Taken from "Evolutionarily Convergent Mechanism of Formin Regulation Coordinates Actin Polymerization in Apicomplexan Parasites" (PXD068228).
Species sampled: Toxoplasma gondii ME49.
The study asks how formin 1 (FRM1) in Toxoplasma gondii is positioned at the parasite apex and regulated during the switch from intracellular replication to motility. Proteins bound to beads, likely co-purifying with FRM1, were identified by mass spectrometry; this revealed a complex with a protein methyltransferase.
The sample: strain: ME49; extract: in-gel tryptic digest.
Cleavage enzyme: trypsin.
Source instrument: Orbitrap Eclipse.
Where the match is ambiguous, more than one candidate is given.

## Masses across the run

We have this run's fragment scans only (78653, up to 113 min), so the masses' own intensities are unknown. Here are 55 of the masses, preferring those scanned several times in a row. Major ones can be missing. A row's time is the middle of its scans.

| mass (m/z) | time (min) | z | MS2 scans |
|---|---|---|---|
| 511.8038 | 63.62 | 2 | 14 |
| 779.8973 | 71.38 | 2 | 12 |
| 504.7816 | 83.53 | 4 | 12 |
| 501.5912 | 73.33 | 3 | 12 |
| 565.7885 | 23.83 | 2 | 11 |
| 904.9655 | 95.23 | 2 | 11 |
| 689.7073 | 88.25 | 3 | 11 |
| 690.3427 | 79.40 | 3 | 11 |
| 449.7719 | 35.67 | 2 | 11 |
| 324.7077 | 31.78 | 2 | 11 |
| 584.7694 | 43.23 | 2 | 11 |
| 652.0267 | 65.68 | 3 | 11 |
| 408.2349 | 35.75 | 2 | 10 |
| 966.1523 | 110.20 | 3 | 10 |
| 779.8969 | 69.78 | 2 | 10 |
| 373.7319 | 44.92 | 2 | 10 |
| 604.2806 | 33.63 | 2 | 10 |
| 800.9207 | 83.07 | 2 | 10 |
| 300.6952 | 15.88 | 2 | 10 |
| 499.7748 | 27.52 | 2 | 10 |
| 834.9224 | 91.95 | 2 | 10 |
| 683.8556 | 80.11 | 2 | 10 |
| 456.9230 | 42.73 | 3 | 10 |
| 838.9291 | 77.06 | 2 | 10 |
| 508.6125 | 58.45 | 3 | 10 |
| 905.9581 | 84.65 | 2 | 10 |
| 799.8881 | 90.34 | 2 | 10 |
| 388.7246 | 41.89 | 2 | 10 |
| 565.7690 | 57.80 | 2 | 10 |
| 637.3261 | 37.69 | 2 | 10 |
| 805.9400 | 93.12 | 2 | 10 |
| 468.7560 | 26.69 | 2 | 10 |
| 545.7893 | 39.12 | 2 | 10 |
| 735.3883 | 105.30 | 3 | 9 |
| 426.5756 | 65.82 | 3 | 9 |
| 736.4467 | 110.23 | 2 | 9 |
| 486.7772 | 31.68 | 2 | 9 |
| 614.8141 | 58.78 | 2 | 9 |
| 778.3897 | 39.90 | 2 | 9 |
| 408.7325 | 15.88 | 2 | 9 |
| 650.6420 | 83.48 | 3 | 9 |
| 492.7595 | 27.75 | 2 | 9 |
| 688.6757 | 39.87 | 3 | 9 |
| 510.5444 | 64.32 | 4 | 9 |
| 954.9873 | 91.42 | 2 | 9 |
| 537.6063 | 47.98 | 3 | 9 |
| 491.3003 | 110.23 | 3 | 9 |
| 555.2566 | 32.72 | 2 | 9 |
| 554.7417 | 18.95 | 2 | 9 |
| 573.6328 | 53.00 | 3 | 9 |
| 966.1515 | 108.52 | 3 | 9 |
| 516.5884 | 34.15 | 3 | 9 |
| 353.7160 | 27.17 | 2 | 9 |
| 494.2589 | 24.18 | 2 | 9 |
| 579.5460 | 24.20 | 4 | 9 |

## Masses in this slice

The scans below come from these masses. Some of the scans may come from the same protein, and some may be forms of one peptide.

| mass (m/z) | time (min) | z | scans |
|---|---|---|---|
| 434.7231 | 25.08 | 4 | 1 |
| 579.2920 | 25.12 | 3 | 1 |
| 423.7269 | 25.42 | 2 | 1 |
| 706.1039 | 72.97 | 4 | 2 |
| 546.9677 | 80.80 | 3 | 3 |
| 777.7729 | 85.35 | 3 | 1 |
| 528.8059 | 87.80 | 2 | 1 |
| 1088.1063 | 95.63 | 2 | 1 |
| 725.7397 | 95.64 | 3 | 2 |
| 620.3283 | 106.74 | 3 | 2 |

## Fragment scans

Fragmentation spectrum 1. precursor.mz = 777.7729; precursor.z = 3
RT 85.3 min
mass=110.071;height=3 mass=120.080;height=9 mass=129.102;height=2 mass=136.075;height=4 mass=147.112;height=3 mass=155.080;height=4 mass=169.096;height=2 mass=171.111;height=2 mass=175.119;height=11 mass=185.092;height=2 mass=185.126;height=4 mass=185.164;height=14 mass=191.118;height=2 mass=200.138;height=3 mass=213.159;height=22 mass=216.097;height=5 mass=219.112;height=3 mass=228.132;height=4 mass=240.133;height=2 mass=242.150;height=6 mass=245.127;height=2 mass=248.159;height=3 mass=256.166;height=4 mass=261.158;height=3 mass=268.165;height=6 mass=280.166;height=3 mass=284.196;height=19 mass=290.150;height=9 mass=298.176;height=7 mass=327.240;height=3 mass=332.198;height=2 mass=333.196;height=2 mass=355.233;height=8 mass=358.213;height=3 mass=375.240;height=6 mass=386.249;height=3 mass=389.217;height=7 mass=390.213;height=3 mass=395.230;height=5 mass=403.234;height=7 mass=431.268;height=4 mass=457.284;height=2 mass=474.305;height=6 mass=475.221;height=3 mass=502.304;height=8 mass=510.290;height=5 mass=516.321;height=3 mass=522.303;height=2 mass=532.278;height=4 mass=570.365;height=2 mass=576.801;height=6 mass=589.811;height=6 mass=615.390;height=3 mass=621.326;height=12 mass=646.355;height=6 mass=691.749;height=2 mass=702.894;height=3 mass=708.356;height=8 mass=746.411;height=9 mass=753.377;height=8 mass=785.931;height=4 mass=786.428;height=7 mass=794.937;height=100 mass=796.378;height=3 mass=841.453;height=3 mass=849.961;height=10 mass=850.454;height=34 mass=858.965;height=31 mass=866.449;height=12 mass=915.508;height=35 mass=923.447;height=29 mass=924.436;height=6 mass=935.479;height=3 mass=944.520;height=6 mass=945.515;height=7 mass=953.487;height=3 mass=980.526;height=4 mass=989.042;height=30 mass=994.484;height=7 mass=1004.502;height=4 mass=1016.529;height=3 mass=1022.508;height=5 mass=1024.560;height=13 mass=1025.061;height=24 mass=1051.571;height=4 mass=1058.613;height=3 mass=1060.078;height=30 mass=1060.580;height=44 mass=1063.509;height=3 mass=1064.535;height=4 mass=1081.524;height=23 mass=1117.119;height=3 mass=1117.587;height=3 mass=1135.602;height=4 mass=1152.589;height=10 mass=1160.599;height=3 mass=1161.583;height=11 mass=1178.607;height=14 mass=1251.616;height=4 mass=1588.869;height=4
Interpreted peaks: 120.08 (F immonium) | 175.12 (y1+) | 185.09 (PS internal) | 185.13 (LA internal) | 185.16 (a2+) | 191.12 (AF-CO internal) | 213.16 (b2+) | 219.11 (AF internal) | 242.15 (IQ internal) | 256.17 (LAA internal) | 261.16 (FI internal) | 280.17 (PSL-H2O internal) | 284.20 (b3+) | 290.15 (AAF internal) | 298.18 (PSL internal) | 327.24 (a4+) | 332.20 (AFI internal) | 355.23 (b4+) | 389.22 (FIQ internal) | 403.23 (LAAF internal) | 474.31 (a5+) | 502.30 (b5+) | 532.28 (y10-H2O++) | 589.81 (y11++) | 615.39 (b6+) | 646.36 (y12++) | 702.89 (y13++) | 746.41 (y14++) | 785.93 (y15-H2O++) | 786.43 (y15-NH3++) | 794.94 (y15++) | 849.96 (y16-H2O++) | 850.45 (y16-NH3++) | 858.97 (y16++) | 915.51 (y17++) | 980.53 (y9+) | 989.04 (y18++) | 1024.56 (y19++) | 1025.06 (y19++ isotope) | 1051.57 (y20-NH3++) | 1060.08 (y20++) | 1060.58 (y20++ isotope) | 1064.54 (y10-NH3+) | 1160.60 (y11-H2O+) | 1161.58 (y11-NH3+) | 1178.61 (y11+) | 1588.87 (y15+)
Top hit: VLAAFIQPSLLPTTSSSSSLRR
Conf.: confident

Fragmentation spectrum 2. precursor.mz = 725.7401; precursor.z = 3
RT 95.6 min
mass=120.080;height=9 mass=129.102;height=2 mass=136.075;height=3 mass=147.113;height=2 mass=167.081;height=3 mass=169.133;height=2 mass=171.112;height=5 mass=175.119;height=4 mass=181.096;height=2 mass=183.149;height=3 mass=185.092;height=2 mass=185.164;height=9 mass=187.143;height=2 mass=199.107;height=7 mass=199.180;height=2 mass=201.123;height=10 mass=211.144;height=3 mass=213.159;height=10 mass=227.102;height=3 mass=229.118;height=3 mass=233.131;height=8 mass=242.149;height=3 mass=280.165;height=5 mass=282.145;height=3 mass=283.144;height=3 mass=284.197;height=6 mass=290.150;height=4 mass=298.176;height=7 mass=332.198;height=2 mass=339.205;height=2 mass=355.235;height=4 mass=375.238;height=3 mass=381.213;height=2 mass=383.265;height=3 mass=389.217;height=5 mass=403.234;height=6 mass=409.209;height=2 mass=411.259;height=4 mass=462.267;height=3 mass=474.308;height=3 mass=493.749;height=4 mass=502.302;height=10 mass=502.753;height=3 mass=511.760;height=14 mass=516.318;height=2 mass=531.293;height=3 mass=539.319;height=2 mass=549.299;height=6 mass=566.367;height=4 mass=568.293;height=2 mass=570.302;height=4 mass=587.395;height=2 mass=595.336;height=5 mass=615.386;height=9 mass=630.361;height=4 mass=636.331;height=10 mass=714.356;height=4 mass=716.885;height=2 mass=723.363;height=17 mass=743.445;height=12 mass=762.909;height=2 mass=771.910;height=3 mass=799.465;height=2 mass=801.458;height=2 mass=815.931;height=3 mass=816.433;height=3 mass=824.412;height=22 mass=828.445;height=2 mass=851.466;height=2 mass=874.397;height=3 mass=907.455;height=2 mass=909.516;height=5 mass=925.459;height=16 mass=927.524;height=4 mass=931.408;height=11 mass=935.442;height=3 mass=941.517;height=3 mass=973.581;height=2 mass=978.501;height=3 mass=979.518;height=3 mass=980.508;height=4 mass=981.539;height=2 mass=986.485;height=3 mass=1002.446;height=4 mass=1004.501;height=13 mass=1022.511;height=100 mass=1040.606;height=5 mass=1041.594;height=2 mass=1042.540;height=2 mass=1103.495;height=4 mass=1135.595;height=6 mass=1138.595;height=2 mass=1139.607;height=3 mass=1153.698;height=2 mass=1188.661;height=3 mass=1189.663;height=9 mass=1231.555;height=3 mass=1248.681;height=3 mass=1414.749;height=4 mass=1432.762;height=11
Relative to scan 1, this peptide measures about 156.10 Da lighter. Recurring here: that scan's b2+, b3+, b4+, b5+, b6+ and y1+. Shifted by that mass, divided by the ion's charge: scan 1's y9+ to 824.41 (y8+ here), y11+ to 1022.51 (y10+ here), y11++ to 511.76 (y10++ here), y15+ to 1432.76 (y14+ here), y15++ to 716.89 (y14++ here).
Interpreted peaks: 120.08 (F immonium) | 167.08 (PS-H2O internal) | 171.11 (PT-CO internal) | 175.12 (y1+) | 181.10 (PT-H2O internal) | 183.15 (LP-CO internal) | 185.09 (PS internal) | 185.16 (a2+) | 199.11 (PT internal) | 201.12 (SL internal) | 211.14 (LP internal) | 213.16 (b2+) | 242.15 (IQ internal) | 280.17 (PSL-H2O internal) | 284.20 (b3+) | 290.15 (AAF internal) | 298.18 (PSL internal) | 332.20 (AFI internal) | 339.21 (IQP internal) | 355.24 (b4+) | 375.24 (y3+) | 389.22 (FIQ internal) | 403.23 (LAAF internal) | 411.26 (PSLL internal) | 462.27 (y4+) | 474.31 (a5+) | 502.30 (b5+) | 502.75 (y10-H2O++) | 511.76 (y10++) | 531.29 (y5-H2O+) | 549.30 (y5+) | 587.40 (a6+) | 615.39 (b6+) | 636.33 (y6+) | 716.89 (y14++) | 723.36 (y7+) | 743.45 (b7+) | 771.91 (y15-H2O++) | 824.41 (y8+) | 828.45 (y16-H2O++) | 907.46 (y9-H2O+) | 909.52 (b9-H2O+) | 925.46 (y9+) | 927.52 (b9+) | 1004.50 (y10-H2O+) | 1022.51 (y10+) | 1040.61 (b10+) | 1135.60 (y11+) | 1153.70 (b11+) | 1248.68 (y12+) | 1414.75 (y14-H2O+) | 1432.76 (y14+)
Top hit: VLAAFIQPSLLPTTSSSSSLR
Conf.: confident

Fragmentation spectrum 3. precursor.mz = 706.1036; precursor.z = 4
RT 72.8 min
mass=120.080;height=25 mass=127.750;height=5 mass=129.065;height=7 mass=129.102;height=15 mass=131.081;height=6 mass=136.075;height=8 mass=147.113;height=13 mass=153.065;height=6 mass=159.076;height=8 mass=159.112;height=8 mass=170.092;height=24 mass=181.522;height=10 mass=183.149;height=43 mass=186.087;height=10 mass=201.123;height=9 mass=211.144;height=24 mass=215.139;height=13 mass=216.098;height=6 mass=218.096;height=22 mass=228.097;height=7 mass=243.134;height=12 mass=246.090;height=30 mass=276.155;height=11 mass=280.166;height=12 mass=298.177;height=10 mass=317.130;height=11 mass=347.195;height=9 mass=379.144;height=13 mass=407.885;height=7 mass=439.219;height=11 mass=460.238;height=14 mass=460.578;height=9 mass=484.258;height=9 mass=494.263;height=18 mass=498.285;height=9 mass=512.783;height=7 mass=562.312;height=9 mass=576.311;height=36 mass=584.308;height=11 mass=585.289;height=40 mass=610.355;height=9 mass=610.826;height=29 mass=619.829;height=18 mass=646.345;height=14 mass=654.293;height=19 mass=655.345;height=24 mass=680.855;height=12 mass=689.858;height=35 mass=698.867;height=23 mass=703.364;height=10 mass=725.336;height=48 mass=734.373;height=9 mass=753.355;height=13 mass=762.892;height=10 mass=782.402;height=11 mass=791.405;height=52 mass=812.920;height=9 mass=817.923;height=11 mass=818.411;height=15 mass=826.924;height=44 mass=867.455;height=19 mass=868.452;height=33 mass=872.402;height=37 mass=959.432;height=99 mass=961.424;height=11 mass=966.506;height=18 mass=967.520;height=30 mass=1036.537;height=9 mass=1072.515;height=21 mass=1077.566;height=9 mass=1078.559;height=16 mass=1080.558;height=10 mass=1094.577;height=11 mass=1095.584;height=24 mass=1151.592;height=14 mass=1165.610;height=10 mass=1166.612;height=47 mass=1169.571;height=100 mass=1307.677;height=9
Interpreted peaks: 120.08 (F immonium) | 129.07 (GA internal) | 129.10 (y1-H2O+) | 131.08 (TG-CO internal) | 147.11 (y1+) | 159.08 (TG internal) | 183.15 (PL-CO internal) | 186.09 (GAG internal) | 201.12 (LS internal) | 211.14 (PL internal) | 216.10 (GAS internal) | 276.16 (y2+) | 280.17 (LPS-H2O internal) | 298.18 (LPS internal) | 347.20 (y3+) | 379.14 (FAC(+57.02) internal) | 494.26 (y4+) | 576.31 (b12++) | 585.29 (y10++) | 610.83 (b13-H2O++) | 619.83 (b13++) | 646.35 (b14-H2O++) | 654.29 (y5+) | 655.35 (b14++) | 689.86 (b15-H2O++) | 698.87 (b15++) | 725.34 (y6+) | 734.37 (b16++) | 762.89 (b17++) | 782.40 (b18-H2O++) | 791.41 (b18++) | 817.92 (b19-H2O++) | 818.41 (b19-NH3++) | 826.92 (b19++) | 872.40 (y7+) | 959.43 (y8+) | 966.51 (b22-H2O++) | 1072.52 (y9+) | 1169.57 (y10+)
Top hit: DKRPLPSTGAGASASAGGAPLSFAC(+57.02)FAEK
Conf.: confident
Probable co-eluting peptide: NMAQVVDTLYEK/2 at m/z 705.85, with 246.09 (b2+) | 317.13 (b3+) | 439.22 (y3+) | 1094.58 (y9+) | 1165.61 (y10+)

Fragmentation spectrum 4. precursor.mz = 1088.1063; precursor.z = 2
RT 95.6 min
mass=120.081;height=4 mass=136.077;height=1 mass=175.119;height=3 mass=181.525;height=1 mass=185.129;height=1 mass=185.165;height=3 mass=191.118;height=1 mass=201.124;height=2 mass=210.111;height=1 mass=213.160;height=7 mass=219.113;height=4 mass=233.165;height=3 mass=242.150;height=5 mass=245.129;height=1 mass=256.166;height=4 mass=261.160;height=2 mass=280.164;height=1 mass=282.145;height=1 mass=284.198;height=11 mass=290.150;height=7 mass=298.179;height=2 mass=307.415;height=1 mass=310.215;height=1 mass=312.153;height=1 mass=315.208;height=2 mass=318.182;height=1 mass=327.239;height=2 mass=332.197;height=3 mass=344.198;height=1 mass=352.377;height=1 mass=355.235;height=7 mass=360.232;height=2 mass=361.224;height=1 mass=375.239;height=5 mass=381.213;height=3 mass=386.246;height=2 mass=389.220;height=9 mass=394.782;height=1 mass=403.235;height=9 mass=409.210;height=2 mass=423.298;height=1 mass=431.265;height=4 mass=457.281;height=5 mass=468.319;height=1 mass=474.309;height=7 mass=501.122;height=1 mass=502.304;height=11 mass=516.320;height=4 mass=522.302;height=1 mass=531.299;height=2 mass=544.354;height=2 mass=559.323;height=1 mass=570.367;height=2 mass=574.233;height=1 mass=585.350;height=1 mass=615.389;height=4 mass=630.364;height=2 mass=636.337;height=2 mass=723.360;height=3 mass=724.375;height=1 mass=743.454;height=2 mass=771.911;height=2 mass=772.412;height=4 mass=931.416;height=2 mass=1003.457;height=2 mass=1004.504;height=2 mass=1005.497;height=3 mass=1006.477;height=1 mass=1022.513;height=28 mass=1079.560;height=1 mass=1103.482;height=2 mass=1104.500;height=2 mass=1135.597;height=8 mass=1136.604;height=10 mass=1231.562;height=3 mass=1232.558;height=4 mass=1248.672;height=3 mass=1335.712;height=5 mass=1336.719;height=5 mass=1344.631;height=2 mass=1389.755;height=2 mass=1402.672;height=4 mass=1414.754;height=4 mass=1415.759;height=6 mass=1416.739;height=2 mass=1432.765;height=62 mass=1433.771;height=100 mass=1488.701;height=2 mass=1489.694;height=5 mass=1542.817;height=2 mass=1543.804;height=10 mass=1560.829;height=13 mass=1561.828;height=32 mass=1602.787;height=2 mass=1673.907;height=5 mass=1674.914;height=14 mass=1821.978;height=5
Same neutral mass as scan 2, in a different charge state and at about the same time. Recurring here: scan 2's y1+, y3+, y6+, y7+, y10+, y11+, y12+ and y14+.
Interpreted peaks: 120.08 (F immonium) | 175.12 (y1+) | 185.13 (LA internal) | 185.17 (a2+) | 191.12 (AF-CO internal) | 201.12 (SL internal) | 213.16 (b2+) | 219.11 (AF internal) | 233.17 (FI-CO internal) | 242.15 (IQ internal) | 256.17 (LAA internal) | 261.16 (FI internal) | 280.16 (PSL-H2O internal) | 284.20 (b3+) | 290.15 (AAF internal) | 298.18 (PSL internal) | 327.24 (a4+) | 332.20 (AFI internal) | 355.24 (b4+) | 375.24 (y3+) | 389.22 (FIQ internal) | 403.24 (LAAF internal) | 474.31 (a5+) | 502.30 (b5+) | 615.39 (b6+) | 636.34 (y6+) | 723.36 (y7+) | 743.45 (b7+) | 771.91 (y15-H2O++) | 1004.50 (y10-H2O+) | 1005.50 (y10-NH3+) | 1022.51 (y10+) | 1135.60 (y11+) | 1136.60 (y11+ isotope) | 1248.67 (y12+) | 1335.71 (y13+) | 1336.72 (y13+ isotope) | 1414.75 (y14-H2O+) | 1415.76 (y14-H2O+ isotope) | 1432.77 (y14+) | 1433.77 (y14+ isotope) | 1542.82 (y15-H2O+) | 1543.80 (y15-NH3+) | 1560.83 (y15+) | 1673.91 (y16+)
Top hit: VLAAFIQPSLLPTTSSSSSLR
Conf.: confident

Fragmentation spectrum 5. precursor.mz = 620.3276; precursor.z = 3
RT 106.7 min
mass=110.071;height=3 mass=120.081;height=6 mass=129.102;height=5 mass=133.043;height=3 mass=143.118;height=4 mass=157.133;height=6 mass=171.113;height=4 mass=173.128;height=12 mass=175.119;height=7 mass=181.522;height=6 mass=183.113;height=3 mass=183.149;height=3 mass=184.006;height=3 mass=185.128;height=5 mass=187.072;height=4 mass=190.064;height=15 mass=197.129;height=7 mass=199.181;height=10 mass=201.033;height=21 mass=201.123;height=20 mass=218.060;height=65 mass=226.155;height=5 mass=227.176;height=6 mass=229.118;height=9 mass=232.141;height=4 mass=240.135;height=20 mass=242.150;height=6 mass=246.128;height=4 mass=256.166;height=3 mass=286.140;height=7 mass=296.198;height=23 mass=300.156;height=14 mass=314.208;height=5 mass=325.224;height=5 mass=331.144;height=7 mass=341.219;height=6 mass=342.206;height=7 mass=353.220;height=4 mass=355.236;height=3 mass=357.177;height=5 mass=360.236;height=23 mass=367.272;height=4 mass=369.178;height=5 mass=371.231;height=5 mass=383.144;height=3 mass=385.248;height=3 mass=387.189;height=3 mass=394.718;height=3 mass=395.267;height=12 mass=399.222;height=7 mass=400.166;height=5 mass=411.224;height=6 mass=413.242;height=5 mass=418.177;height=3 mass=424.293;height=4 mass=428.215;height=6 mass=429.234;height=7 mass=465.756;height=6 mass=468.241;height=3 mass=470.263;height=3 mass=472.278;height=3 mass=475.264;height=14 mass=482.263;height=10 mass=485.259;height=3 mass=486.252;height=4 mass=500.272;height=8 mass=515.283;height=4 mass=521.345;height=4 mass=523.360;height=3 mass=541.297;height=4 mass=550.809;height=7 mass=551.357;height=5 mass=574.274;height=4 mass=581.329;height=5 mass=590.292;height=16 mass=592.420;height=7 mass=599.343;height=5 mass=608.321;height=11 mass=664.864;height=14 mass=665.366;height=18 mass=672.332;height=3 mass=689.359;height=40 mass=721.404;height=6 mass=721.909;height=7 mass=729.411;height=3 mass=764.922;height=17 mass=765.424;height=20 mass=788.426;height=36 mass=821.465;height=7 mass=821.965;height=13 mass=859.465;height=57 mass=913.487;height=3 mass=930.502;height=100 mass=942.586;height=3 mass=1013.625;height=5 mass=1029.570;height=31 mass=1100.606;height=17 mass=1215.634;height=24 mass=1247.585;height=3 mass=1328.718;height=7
Interpreted peaks: 133.04 (C(cam) immonium) | 143.12 (AV-CO internal) | 171.11 (AV internal) | 173.13 (LS-CO internal) | 175.12 (y1+) | 183.11 (LS-H2O internal) | 187.07 (DA internal) | 190.06 (a2+) | 199.18 (LL-CO internal) | 201.12 (LS internal) | 218.06 (b2+) | 227.18 (LL internal) | 229.12 (LD internal) | 232.14 (y2+) | 242.15 (AVA internal) | 286.14 (DAV internal) | 296.20 (LSL-H2O internal) | 300.16 (LDA internal) | 314.21 (LSL internal) | 331.14 (b3+) | 341.22 (VAAV internal) | 357.18 (DAVA internal) | 360.24 (y3+) | 394.72 (y7++) | 399.22 (LDAV internal) | 400.17 (b4-H2O+) | 413.24 (LLDA internal) | 418.18 (b4+) | 429.23 (SLLD internal) | 465.76 (y9++) | 475.26 (y4+) | 550.81 (y11++) | 590.29 (y5+) | 608.32 (y12++) | 664.86 (y13++) | 665.37 (y13++ isotope) | 672.33 (y6-NH3+) | 689.36 (y6+) | 721.40 (y14++) | 721.91 (y14++ isotope) | 764.92 (y15++) | 765.42 (y15++ isotope) | 788.43 (y7+) | 821.47 (y16++) | 821.97 (y16++ isotope) | 859.47 (y8+) | 930.50 (y9+) | 1029.57 (y10+) | 1100.61 (y11+) | 1215.63 (y12+) | 1328.72 (y13+)
Top hit: GC(+57.02)LSLLDAVAAVVDDKGR
Conf.: confident

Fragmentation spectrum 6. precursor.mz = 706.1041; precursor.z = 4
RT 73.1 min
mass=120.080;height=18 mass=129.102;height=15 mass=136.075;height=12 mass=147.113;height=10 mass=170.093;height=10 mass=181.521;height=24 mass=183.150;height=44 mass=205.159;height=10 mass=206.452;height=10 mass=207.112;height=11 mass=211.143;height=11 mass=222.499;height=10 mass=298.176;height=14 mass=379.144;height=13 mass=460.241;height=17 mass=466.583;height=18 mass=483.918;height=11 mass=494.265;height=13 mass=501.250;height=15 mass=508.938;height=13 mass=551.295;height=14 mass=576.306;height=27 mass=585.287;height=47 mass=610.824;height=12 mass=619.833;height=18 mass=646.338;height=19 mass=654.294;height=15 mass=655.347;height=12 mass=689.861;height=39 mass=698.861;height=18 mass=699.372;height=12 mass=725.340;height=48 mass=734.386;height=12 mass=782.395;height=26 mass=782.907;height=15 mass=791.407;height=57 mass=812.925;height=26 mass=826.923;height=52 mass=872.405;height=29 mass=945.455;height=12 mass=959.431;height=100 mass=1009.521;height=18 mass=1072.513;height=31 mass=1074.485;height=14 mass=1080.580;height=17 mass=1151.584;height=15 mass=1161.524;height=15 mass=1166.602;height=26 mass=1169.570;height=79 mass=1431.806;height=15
Same precursor as scan 3 and at about the same time. Shared peaks include scan 3's y4+, y5+, y6+, y7+, y8+, y9+, y10+ and y10++.
Interpreted peaks: 120.08 (F immonium) | 129.10 (y1-H2O+) | 147.11 (y1+) | 183.15 (PL-CO internal) | 211.14 (PL internal) | 298.18 (LPS internal) | 379.14 (FAC(+57.02) internal) | 494.27 (y4+) | 508.94 (b17+++) | 576.31 (b12++) | 585.29 (y10++) | 610.82 (b13-H2O++) | 619.83 (b13++) | 646.34 (b14-H2O++) | 654.29 (y5+) | 655.35 (b14++) | 689.86 (b15-H2O++) | 698.86 (b15++) | 725.34 (y6+) | 734.39 (b16++) | 782.40 (b18-H2O++) | 791.41 (b18++) | 826.92 (b19++) | 872.41 (y7+) | 959.43 (y8+) | 1072.51 (y9+) | 1080.58 (b11+) | 1169.57 (y10+)
Top hit: DKRPLPSTGAGASASAGGAPLSFAC(+57.02)FAEK
Conf.: confident

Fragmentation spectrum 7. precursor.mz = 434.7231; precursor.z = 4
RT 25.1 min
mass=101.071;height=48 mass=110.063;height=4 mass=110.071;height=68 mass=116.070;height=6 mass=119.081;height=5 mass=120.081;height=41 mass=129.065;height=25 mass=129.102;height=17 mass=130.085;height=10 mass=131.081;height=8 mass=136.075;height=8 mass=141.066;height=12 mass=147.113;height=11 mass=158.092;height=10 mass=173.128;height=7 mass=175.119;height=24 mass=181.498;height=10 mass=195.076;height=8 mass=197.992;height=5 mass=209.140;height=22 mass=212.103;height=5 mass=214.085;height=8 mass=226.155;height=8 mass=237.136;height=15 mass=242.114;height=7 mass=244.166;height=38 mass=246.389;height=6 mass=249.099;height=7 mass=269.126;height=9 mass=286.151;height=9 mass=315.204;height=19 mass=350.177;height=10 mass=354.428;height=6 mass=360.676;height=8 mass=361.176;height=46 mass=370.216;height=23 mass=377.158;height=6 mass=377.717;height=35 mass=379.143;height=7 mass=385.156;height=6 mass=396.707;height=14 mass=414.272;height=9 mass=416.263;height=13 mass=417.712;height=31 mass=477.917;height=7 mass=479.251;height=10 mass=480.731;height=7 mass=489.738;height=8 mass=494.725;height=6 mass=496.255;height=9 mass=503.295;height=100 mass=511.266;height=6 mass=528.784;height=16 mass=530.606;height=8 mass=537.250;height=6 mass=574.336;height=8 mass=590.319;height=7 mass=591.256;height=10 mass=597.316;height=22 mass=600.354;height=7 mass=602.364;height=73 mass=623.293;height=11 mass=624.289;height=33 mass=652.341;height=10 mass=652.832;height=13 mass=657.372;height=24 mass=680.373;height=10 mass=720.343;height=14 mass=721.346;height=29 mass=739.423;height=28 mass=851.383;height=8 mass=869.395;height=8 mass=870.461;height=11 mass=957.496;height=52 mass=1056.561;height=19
Interpreted peaks: 101.07 (a2+) | 110.07 (H immonium) | 129.07 (b2+) | 158.09 (a3+) | 175.12 (y1+) | 209.14 (HV-CO internal) | 237.14 (HV internal) | 269.13 (b4-H2O+) | 286.15 (y2-NH3+) | 370.22 (y6++) | 416.26 (y3+) | 479.25 (y8++) | 503.30 (y4+) | 528.78 (y9++) | 597.32 (y10++) | 602.36 (y5+) | 652.34 (y11-H2O++) | 652.83 (y11-NH3++) | 739.42 (y6+) | 870.46 (y7+) | 957.50 (y8+) | 1056.56 (y9+)
Top hit: GAGTQQHVSMHVSLQR
Conf.: confident
Probable co-eluting peptide: NPGWVAPK/2 at m/z 434.74, with 147.11 (y1+) | 212.10 (b2+) | 244.17 (y2+) | 315.20 (y3+) | 414.27 (y4+) | 600.35 (y5+) | 657.37 (y6+)

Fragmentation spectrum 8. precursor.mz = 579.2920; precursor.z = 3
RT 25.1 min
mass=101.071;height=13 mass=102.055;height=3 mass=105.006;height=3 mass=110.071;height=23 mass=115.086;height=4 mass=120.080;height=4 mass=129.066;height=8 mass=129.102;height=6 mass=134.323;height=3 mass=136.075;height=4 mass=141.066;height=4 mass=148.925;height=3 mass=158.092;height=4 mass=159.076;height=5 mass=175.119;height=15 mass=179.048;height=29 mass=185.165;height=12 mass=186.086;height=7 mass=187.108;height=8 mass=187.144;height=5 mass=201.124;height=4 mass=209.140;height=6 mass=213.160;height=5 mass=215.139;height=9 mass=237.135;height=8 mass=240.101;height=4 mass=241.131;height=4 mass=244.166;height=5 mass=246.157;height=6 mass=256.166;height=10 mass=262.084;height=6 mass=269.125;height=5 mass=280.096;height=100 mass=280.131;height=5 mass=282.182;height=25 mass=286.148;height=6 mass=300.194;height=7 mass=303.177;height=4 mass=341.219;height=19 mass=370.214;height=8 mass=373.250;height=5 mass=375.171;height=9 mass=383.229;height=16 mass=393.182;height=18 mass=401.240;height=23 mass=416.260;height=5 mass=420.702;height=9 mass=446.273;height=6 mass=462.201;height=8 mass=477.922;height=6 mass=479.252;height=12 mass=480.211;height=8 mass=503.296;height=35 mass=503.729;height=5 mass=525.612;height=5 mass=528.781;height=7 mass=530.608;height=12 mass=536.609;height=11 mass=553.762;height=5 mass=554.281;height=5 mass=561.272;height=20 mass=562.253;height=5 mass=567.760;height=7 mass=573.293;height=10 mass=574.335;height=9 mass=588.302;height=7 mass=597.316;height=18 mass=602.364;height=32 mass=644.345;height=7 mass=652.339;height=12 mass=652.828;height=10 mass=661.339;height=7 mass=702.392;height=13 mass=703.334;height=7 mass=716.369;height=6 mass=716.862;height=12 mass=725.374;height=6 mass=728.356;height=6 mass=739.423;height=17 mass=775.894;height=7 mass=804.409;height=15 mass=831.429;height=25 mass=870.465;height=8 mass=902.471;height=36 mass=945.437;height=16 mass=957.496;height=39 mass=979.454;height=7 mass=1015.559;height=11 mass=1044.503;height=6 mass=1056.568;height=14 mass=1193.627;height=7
Same neutral mass as scan 7, at another charge and at about the same time. Shared peaks include scan 7's y6+, y6++, y7+, y8+, y8++, y9+, y9++ and y10++.
Interpreted peaks: 101.07 (a2+) | 110.07 (H immonium) | 129.07 (b2+) | 141.07 (GT-H2O internal) | 158.09 (a3+) | 159.08 (GT internal) | 175.12 (y1+) | 186.09 (b3+) | 187.11 (VS internal) | 201.12 (SL internal) | 209.14 (HV-CO internal) | 237.14 (HV internal) | 269.13 (b4-H2O+) | 282.18 (VSL-H2O internal) | 286.15 (y2-NH3+) | 300.19 (VSL internal) | 303.18 (y2+) | 370.21 (y6++) | 416.26 (y3+) | 479.25 (y8++) | 503.30 (y4+) | 528.78 (y9++) | 536.61 (y14+++) | 567.76 (b11++) | 573.29 (precursor-H2O+++) | 588.30 (y10-H2O++) | 597.32 (y10++) | 602.36 (y5+) | 652.34 (y11-H2O++) | 652.83 (y11-NH3++) | 661.34 (y11++) | 716.37 (y12-H2O++) | 716.86 (y12-NH3++) | 725.37 (y12++) | 739.42 (y6+) | 775.89 (y13++) | 804.41 (y14++) | 870.47 (y7+) | 957.50 (y8+) | 979.45 (b10-H2O+) | 1056.57 (y9+) | 1193.63 (y10+)
Top hit: GAGTQQHVSMHVSLQR
Conf.: confident

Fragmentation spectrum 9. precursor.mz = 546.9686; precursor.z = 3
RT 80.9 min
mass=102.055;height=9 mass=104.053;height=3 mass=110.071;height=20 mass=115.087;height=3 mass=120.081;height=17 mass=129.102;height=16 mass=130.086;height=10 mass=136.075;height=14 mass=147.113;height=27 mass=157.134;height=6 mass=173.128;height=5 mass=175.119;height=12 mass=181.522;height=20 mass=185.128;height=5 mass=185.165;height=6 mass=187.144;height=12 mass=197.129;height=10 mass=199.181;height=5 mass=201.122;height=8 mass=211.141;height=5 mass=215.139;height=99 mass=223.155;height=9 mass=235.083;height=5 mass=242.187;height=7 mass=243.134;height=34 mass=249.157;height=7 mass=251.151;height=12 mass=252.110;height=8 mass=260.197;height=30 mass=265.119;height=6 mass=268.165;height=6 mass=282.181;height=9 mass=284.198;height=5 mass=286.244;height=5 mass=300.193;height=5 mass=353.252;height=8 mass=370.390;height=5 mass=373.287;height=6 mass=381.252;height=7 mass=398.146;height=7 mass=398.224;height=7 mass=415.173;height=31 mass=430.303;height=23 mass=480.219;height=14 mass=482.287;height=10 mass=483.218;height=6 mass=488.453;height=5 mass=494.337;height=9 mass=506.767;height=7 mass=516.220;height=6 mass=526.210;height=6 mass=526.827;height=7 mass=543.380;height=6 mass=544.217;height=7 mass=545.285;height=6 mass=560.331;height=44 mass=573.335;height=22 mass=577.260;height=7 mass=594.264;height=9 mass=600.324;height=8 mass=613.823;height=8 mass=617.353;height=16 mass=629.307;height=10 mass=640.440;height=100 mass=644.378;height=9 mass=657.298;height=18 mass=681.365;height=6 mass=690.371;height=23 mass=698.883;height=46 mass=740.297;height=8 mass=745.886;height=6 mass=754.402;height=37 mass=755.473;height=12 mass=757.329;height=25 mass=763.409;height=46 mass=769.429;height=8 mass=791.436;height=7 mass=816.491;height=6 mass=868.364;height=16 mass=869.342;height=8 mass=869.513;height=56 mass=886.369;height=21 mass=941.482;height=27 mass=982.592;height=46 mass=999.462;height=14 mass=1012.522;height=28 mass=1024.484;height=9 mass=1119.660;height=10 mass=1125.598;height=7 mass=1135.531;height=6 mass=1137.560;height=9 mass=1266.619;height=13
Interpreted peaks: 102.06 (E immonium) | 110.07 (H immonium) | 129.10 (y1-H2O+) | 130.09 (y1-NH3+) | 136.08 (Y immonium) | 147.11 (y1+) | 187.14 (y3++) | 215.14 (a2+) | 223.16 (HI-CO internal) | 242.19 (y2-H2O+) | 243.13 (b2+) | 251.15 (HI internal) | 252.11 (NH internal) | 260.20 (y2+) | 268.17 (PLG internal) | 284.20 (LGL internal) | 373.29 (y3+) | 381.25 (PLGL internal) | 415.17 (YNH internal) | 430.30 (y4+) | 480.22 (HIND internal) | 494.34 (PLGLL internal) | 543.38 (y5+) | 544.22 (EYNH internal) | 560.33 (y10++) | 617.35 (y11++) | 629.31 (a5+) | 640.44 (y6+) | 657.30 (b5+) | 690.37 (y12-NH3++) | 698.88 (y12++) | 754.40 (y13-H2O++) | 755.47 (y7+) | 763.41 (y13++) | 869.51 (y8+) | 982.59 (y9+) | 999.46 (b8+) | 1119.66 (y10+) | 1266.62 (b11+)
Top hit: LEYNHINDPLGLLK
Conf.: confident

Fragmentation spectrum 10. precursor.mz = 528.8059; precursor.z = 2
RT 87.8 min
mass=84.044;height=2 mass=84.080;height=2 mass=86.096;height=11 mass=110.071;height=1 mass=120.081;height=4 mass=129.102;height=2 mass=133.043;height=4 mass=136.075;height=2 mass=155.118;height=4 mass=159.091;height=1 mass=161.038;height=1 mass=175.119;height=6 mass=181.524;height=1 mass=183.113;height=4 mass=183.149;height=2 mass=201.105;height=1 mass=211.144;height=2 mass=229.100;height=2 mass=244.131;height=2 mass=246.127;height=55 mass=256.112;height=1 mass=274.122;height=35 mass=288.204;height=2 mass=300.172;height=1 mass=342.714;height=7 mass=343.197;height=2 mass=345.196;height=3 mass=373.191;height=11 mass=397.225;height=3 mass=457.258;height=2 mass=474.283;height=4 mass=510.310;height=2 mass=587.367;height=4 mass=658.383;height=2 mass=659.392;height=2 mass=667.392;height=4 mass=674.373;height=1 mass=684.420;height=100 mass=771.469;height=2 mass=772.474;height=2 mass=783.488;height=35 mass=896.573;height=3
Interpreted peaks: 86.10 (L/I immonium) | 133.04 (a1+) | 159.09 (W immonium) | 175.12 (y1+) | 183.15 (PL-CO internal) | 211.14 (PL internal) | 246.13 (a2+) | 256.11 (b2-H2O+) | 274.12 (b2+) | 288.20 (y2+) | 300.17 (LW internal) | 342.71 (y5++) | 345.20 (a3+) | 373.19 (b3+) | 397.23 (PLW internal) | 457.26 (y3-NH3+) | 474.28 (y3+) | 510.31 (PLWL internal) | 587.37 (y4+) | 667.39 (y5-NH3+) | 684.42 (y5+) | 783.49 (y6+) | 896.57 (y7+)
Top hit: C(+57.02)LVPLWLR
Conf.: confident

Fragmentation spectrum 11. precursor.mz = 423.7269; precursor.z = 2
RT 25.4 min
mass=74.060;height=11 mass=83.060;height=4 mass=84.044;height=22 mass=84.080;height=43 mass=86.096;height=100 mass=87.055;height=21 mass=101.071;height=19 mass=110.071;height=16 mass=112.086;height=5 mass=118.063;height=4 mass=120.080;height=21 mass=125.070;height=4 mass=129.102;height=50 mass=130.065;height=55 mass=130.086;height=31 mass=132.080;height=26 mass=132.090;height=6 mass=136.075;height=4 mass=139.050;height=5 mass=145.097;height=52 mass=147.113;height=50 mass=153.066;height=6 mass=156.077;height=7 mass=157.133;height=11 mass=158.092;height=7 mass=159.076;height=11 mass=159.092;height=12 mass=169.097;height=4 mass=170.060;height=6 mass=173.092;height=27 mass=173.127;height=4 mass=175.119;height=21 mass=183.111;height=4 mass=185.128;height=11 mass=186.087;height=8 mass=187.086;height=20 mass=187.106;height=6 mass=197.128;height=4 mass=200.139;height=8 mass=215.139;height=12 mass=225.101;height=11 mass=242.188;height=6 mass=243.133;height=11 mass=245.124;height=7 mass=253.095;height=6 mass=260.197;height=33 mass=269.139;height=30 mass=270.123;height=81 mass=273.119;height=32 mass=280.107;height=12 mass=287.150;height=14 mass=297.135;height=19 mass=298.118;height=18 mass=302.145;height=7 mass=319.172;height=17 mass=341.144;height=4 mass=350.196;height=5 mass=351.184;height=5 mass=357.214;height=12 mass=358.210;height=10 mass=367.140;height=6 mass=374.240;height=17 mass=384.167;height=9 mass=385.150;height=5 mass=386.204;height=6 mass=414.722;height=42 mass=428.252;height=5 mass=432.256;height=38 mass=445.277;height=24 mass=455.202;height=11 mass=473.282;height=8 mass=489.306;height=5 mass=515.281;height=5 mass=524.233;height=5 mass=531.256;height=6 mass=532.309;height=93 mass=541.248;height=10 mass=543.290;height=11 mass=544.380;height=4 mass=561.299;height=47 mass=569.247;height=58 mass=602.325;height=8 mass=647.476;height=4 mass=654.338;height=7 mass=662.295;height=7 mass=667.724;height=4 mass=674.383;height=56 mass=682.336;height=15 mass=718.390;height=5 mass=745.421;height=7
Interpreted peaks: 84.04 (Q-NH3 immonium) | 84.08 (K-NH3 immonium) | 86.10 (L/I immonium) | 87.06 (N immonium) | 101.07 (a1+) | 129.10 (y1-H2O+) | 130.09 (y1-NH3+) | 147.11 (y1+) | 159.09 (W immonium) | 242.19 (y2-H2O+) | 260.20 (y2+) | 273.12 (SAN internal) | 287.15 (a2+) | 297.14 (b2-H2O+) | 298.12 (b2-NH3+) | 351.18 (y6-NH3++) | 357.21 (y3-NH3+) | 374.24 (y3+) | 384.17 (b3-H2O+) | 385.15 (b3-NH3+) | 386.20 (SANL internal) | 414.72 (precursor-H2O++) | 428.25 (y4-NH3+) | 445.28 (y4+) | 455.20 (b4-H2O+) | 515.28 (y5-NH3+) | 532.31 (y5+) | 569.25 (b5-H2O+) | 682.34 (b6-H2O+) | 718.39 (y6+)
Top hit: QWSANLK
Conf.: confident
Probable co-eluting peptide: TALELSGR/2 at m/z 423.74, with 173.09 (b2+) | 175.12 (y1+) | 319.17 (y3+) | 432.26 (y4+) | 561.30 (y5+) | 674.38 (y6+) | 745.42 (y7+)

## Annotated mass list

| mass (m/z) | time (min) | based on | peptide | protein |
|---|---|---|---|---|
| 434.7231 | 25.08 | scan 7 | GAGTQQHVSMHVSLQR | Leucine rich repeat protein (A0A125YQX7) |
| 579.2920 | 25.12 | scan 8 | GAGTQQHVSMHVSLQR | Leucine rich repeat protein (A0A125YQX7) |
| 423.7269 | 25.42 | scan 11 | QWSANLK | Leucine rich repeat protein (A0A125YQX7) |
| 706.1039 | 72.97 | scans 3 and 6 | DKRPLPSTGAGASASAGGAPLSFAC(+57.02)FAEK | Leucine rich repeat protein (A0A125YQX7) |
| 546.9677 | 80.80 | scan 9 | LEYNHINDPLGLLK | Leucine rich repeat protein (A0A125YQX7) |
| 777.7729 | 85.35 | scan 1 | VLAAFIQPSLLPTTSSSSSLRR | Leucine rich repeat protein (A0A125YQX7) |
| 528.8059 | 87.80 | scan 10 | C(+57.02)LVPLWLR | Leucine rich repeat protein (A0A125YQX7) |
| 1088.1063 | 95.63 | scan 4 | VLAAFIQPSLLPTTSSSSSLR | Leucine rich repeat protein (A0A125YQX7) |
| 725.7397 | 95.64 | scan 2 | VLAAFIQPSLLPTTSSSSSLR | Leucine rich repeat protein (A0A125YQX7) |
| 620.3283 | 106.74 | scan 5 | GC(+57.02)LSLLDAVAAVVDDKGR | Leucine rich repeat protein (A0A125YQX7) |

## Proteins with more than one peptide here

- Scans 1, 2, 3, 4, 5, 6, 7, 8, 9, 10 and 11: 8 peptides of Leucine rich repeat protein (TGME49_313370, A0A125YQX7). These scans cover residues 47-62, 204-225, 255-272 and 284-341 of its 1687 residues.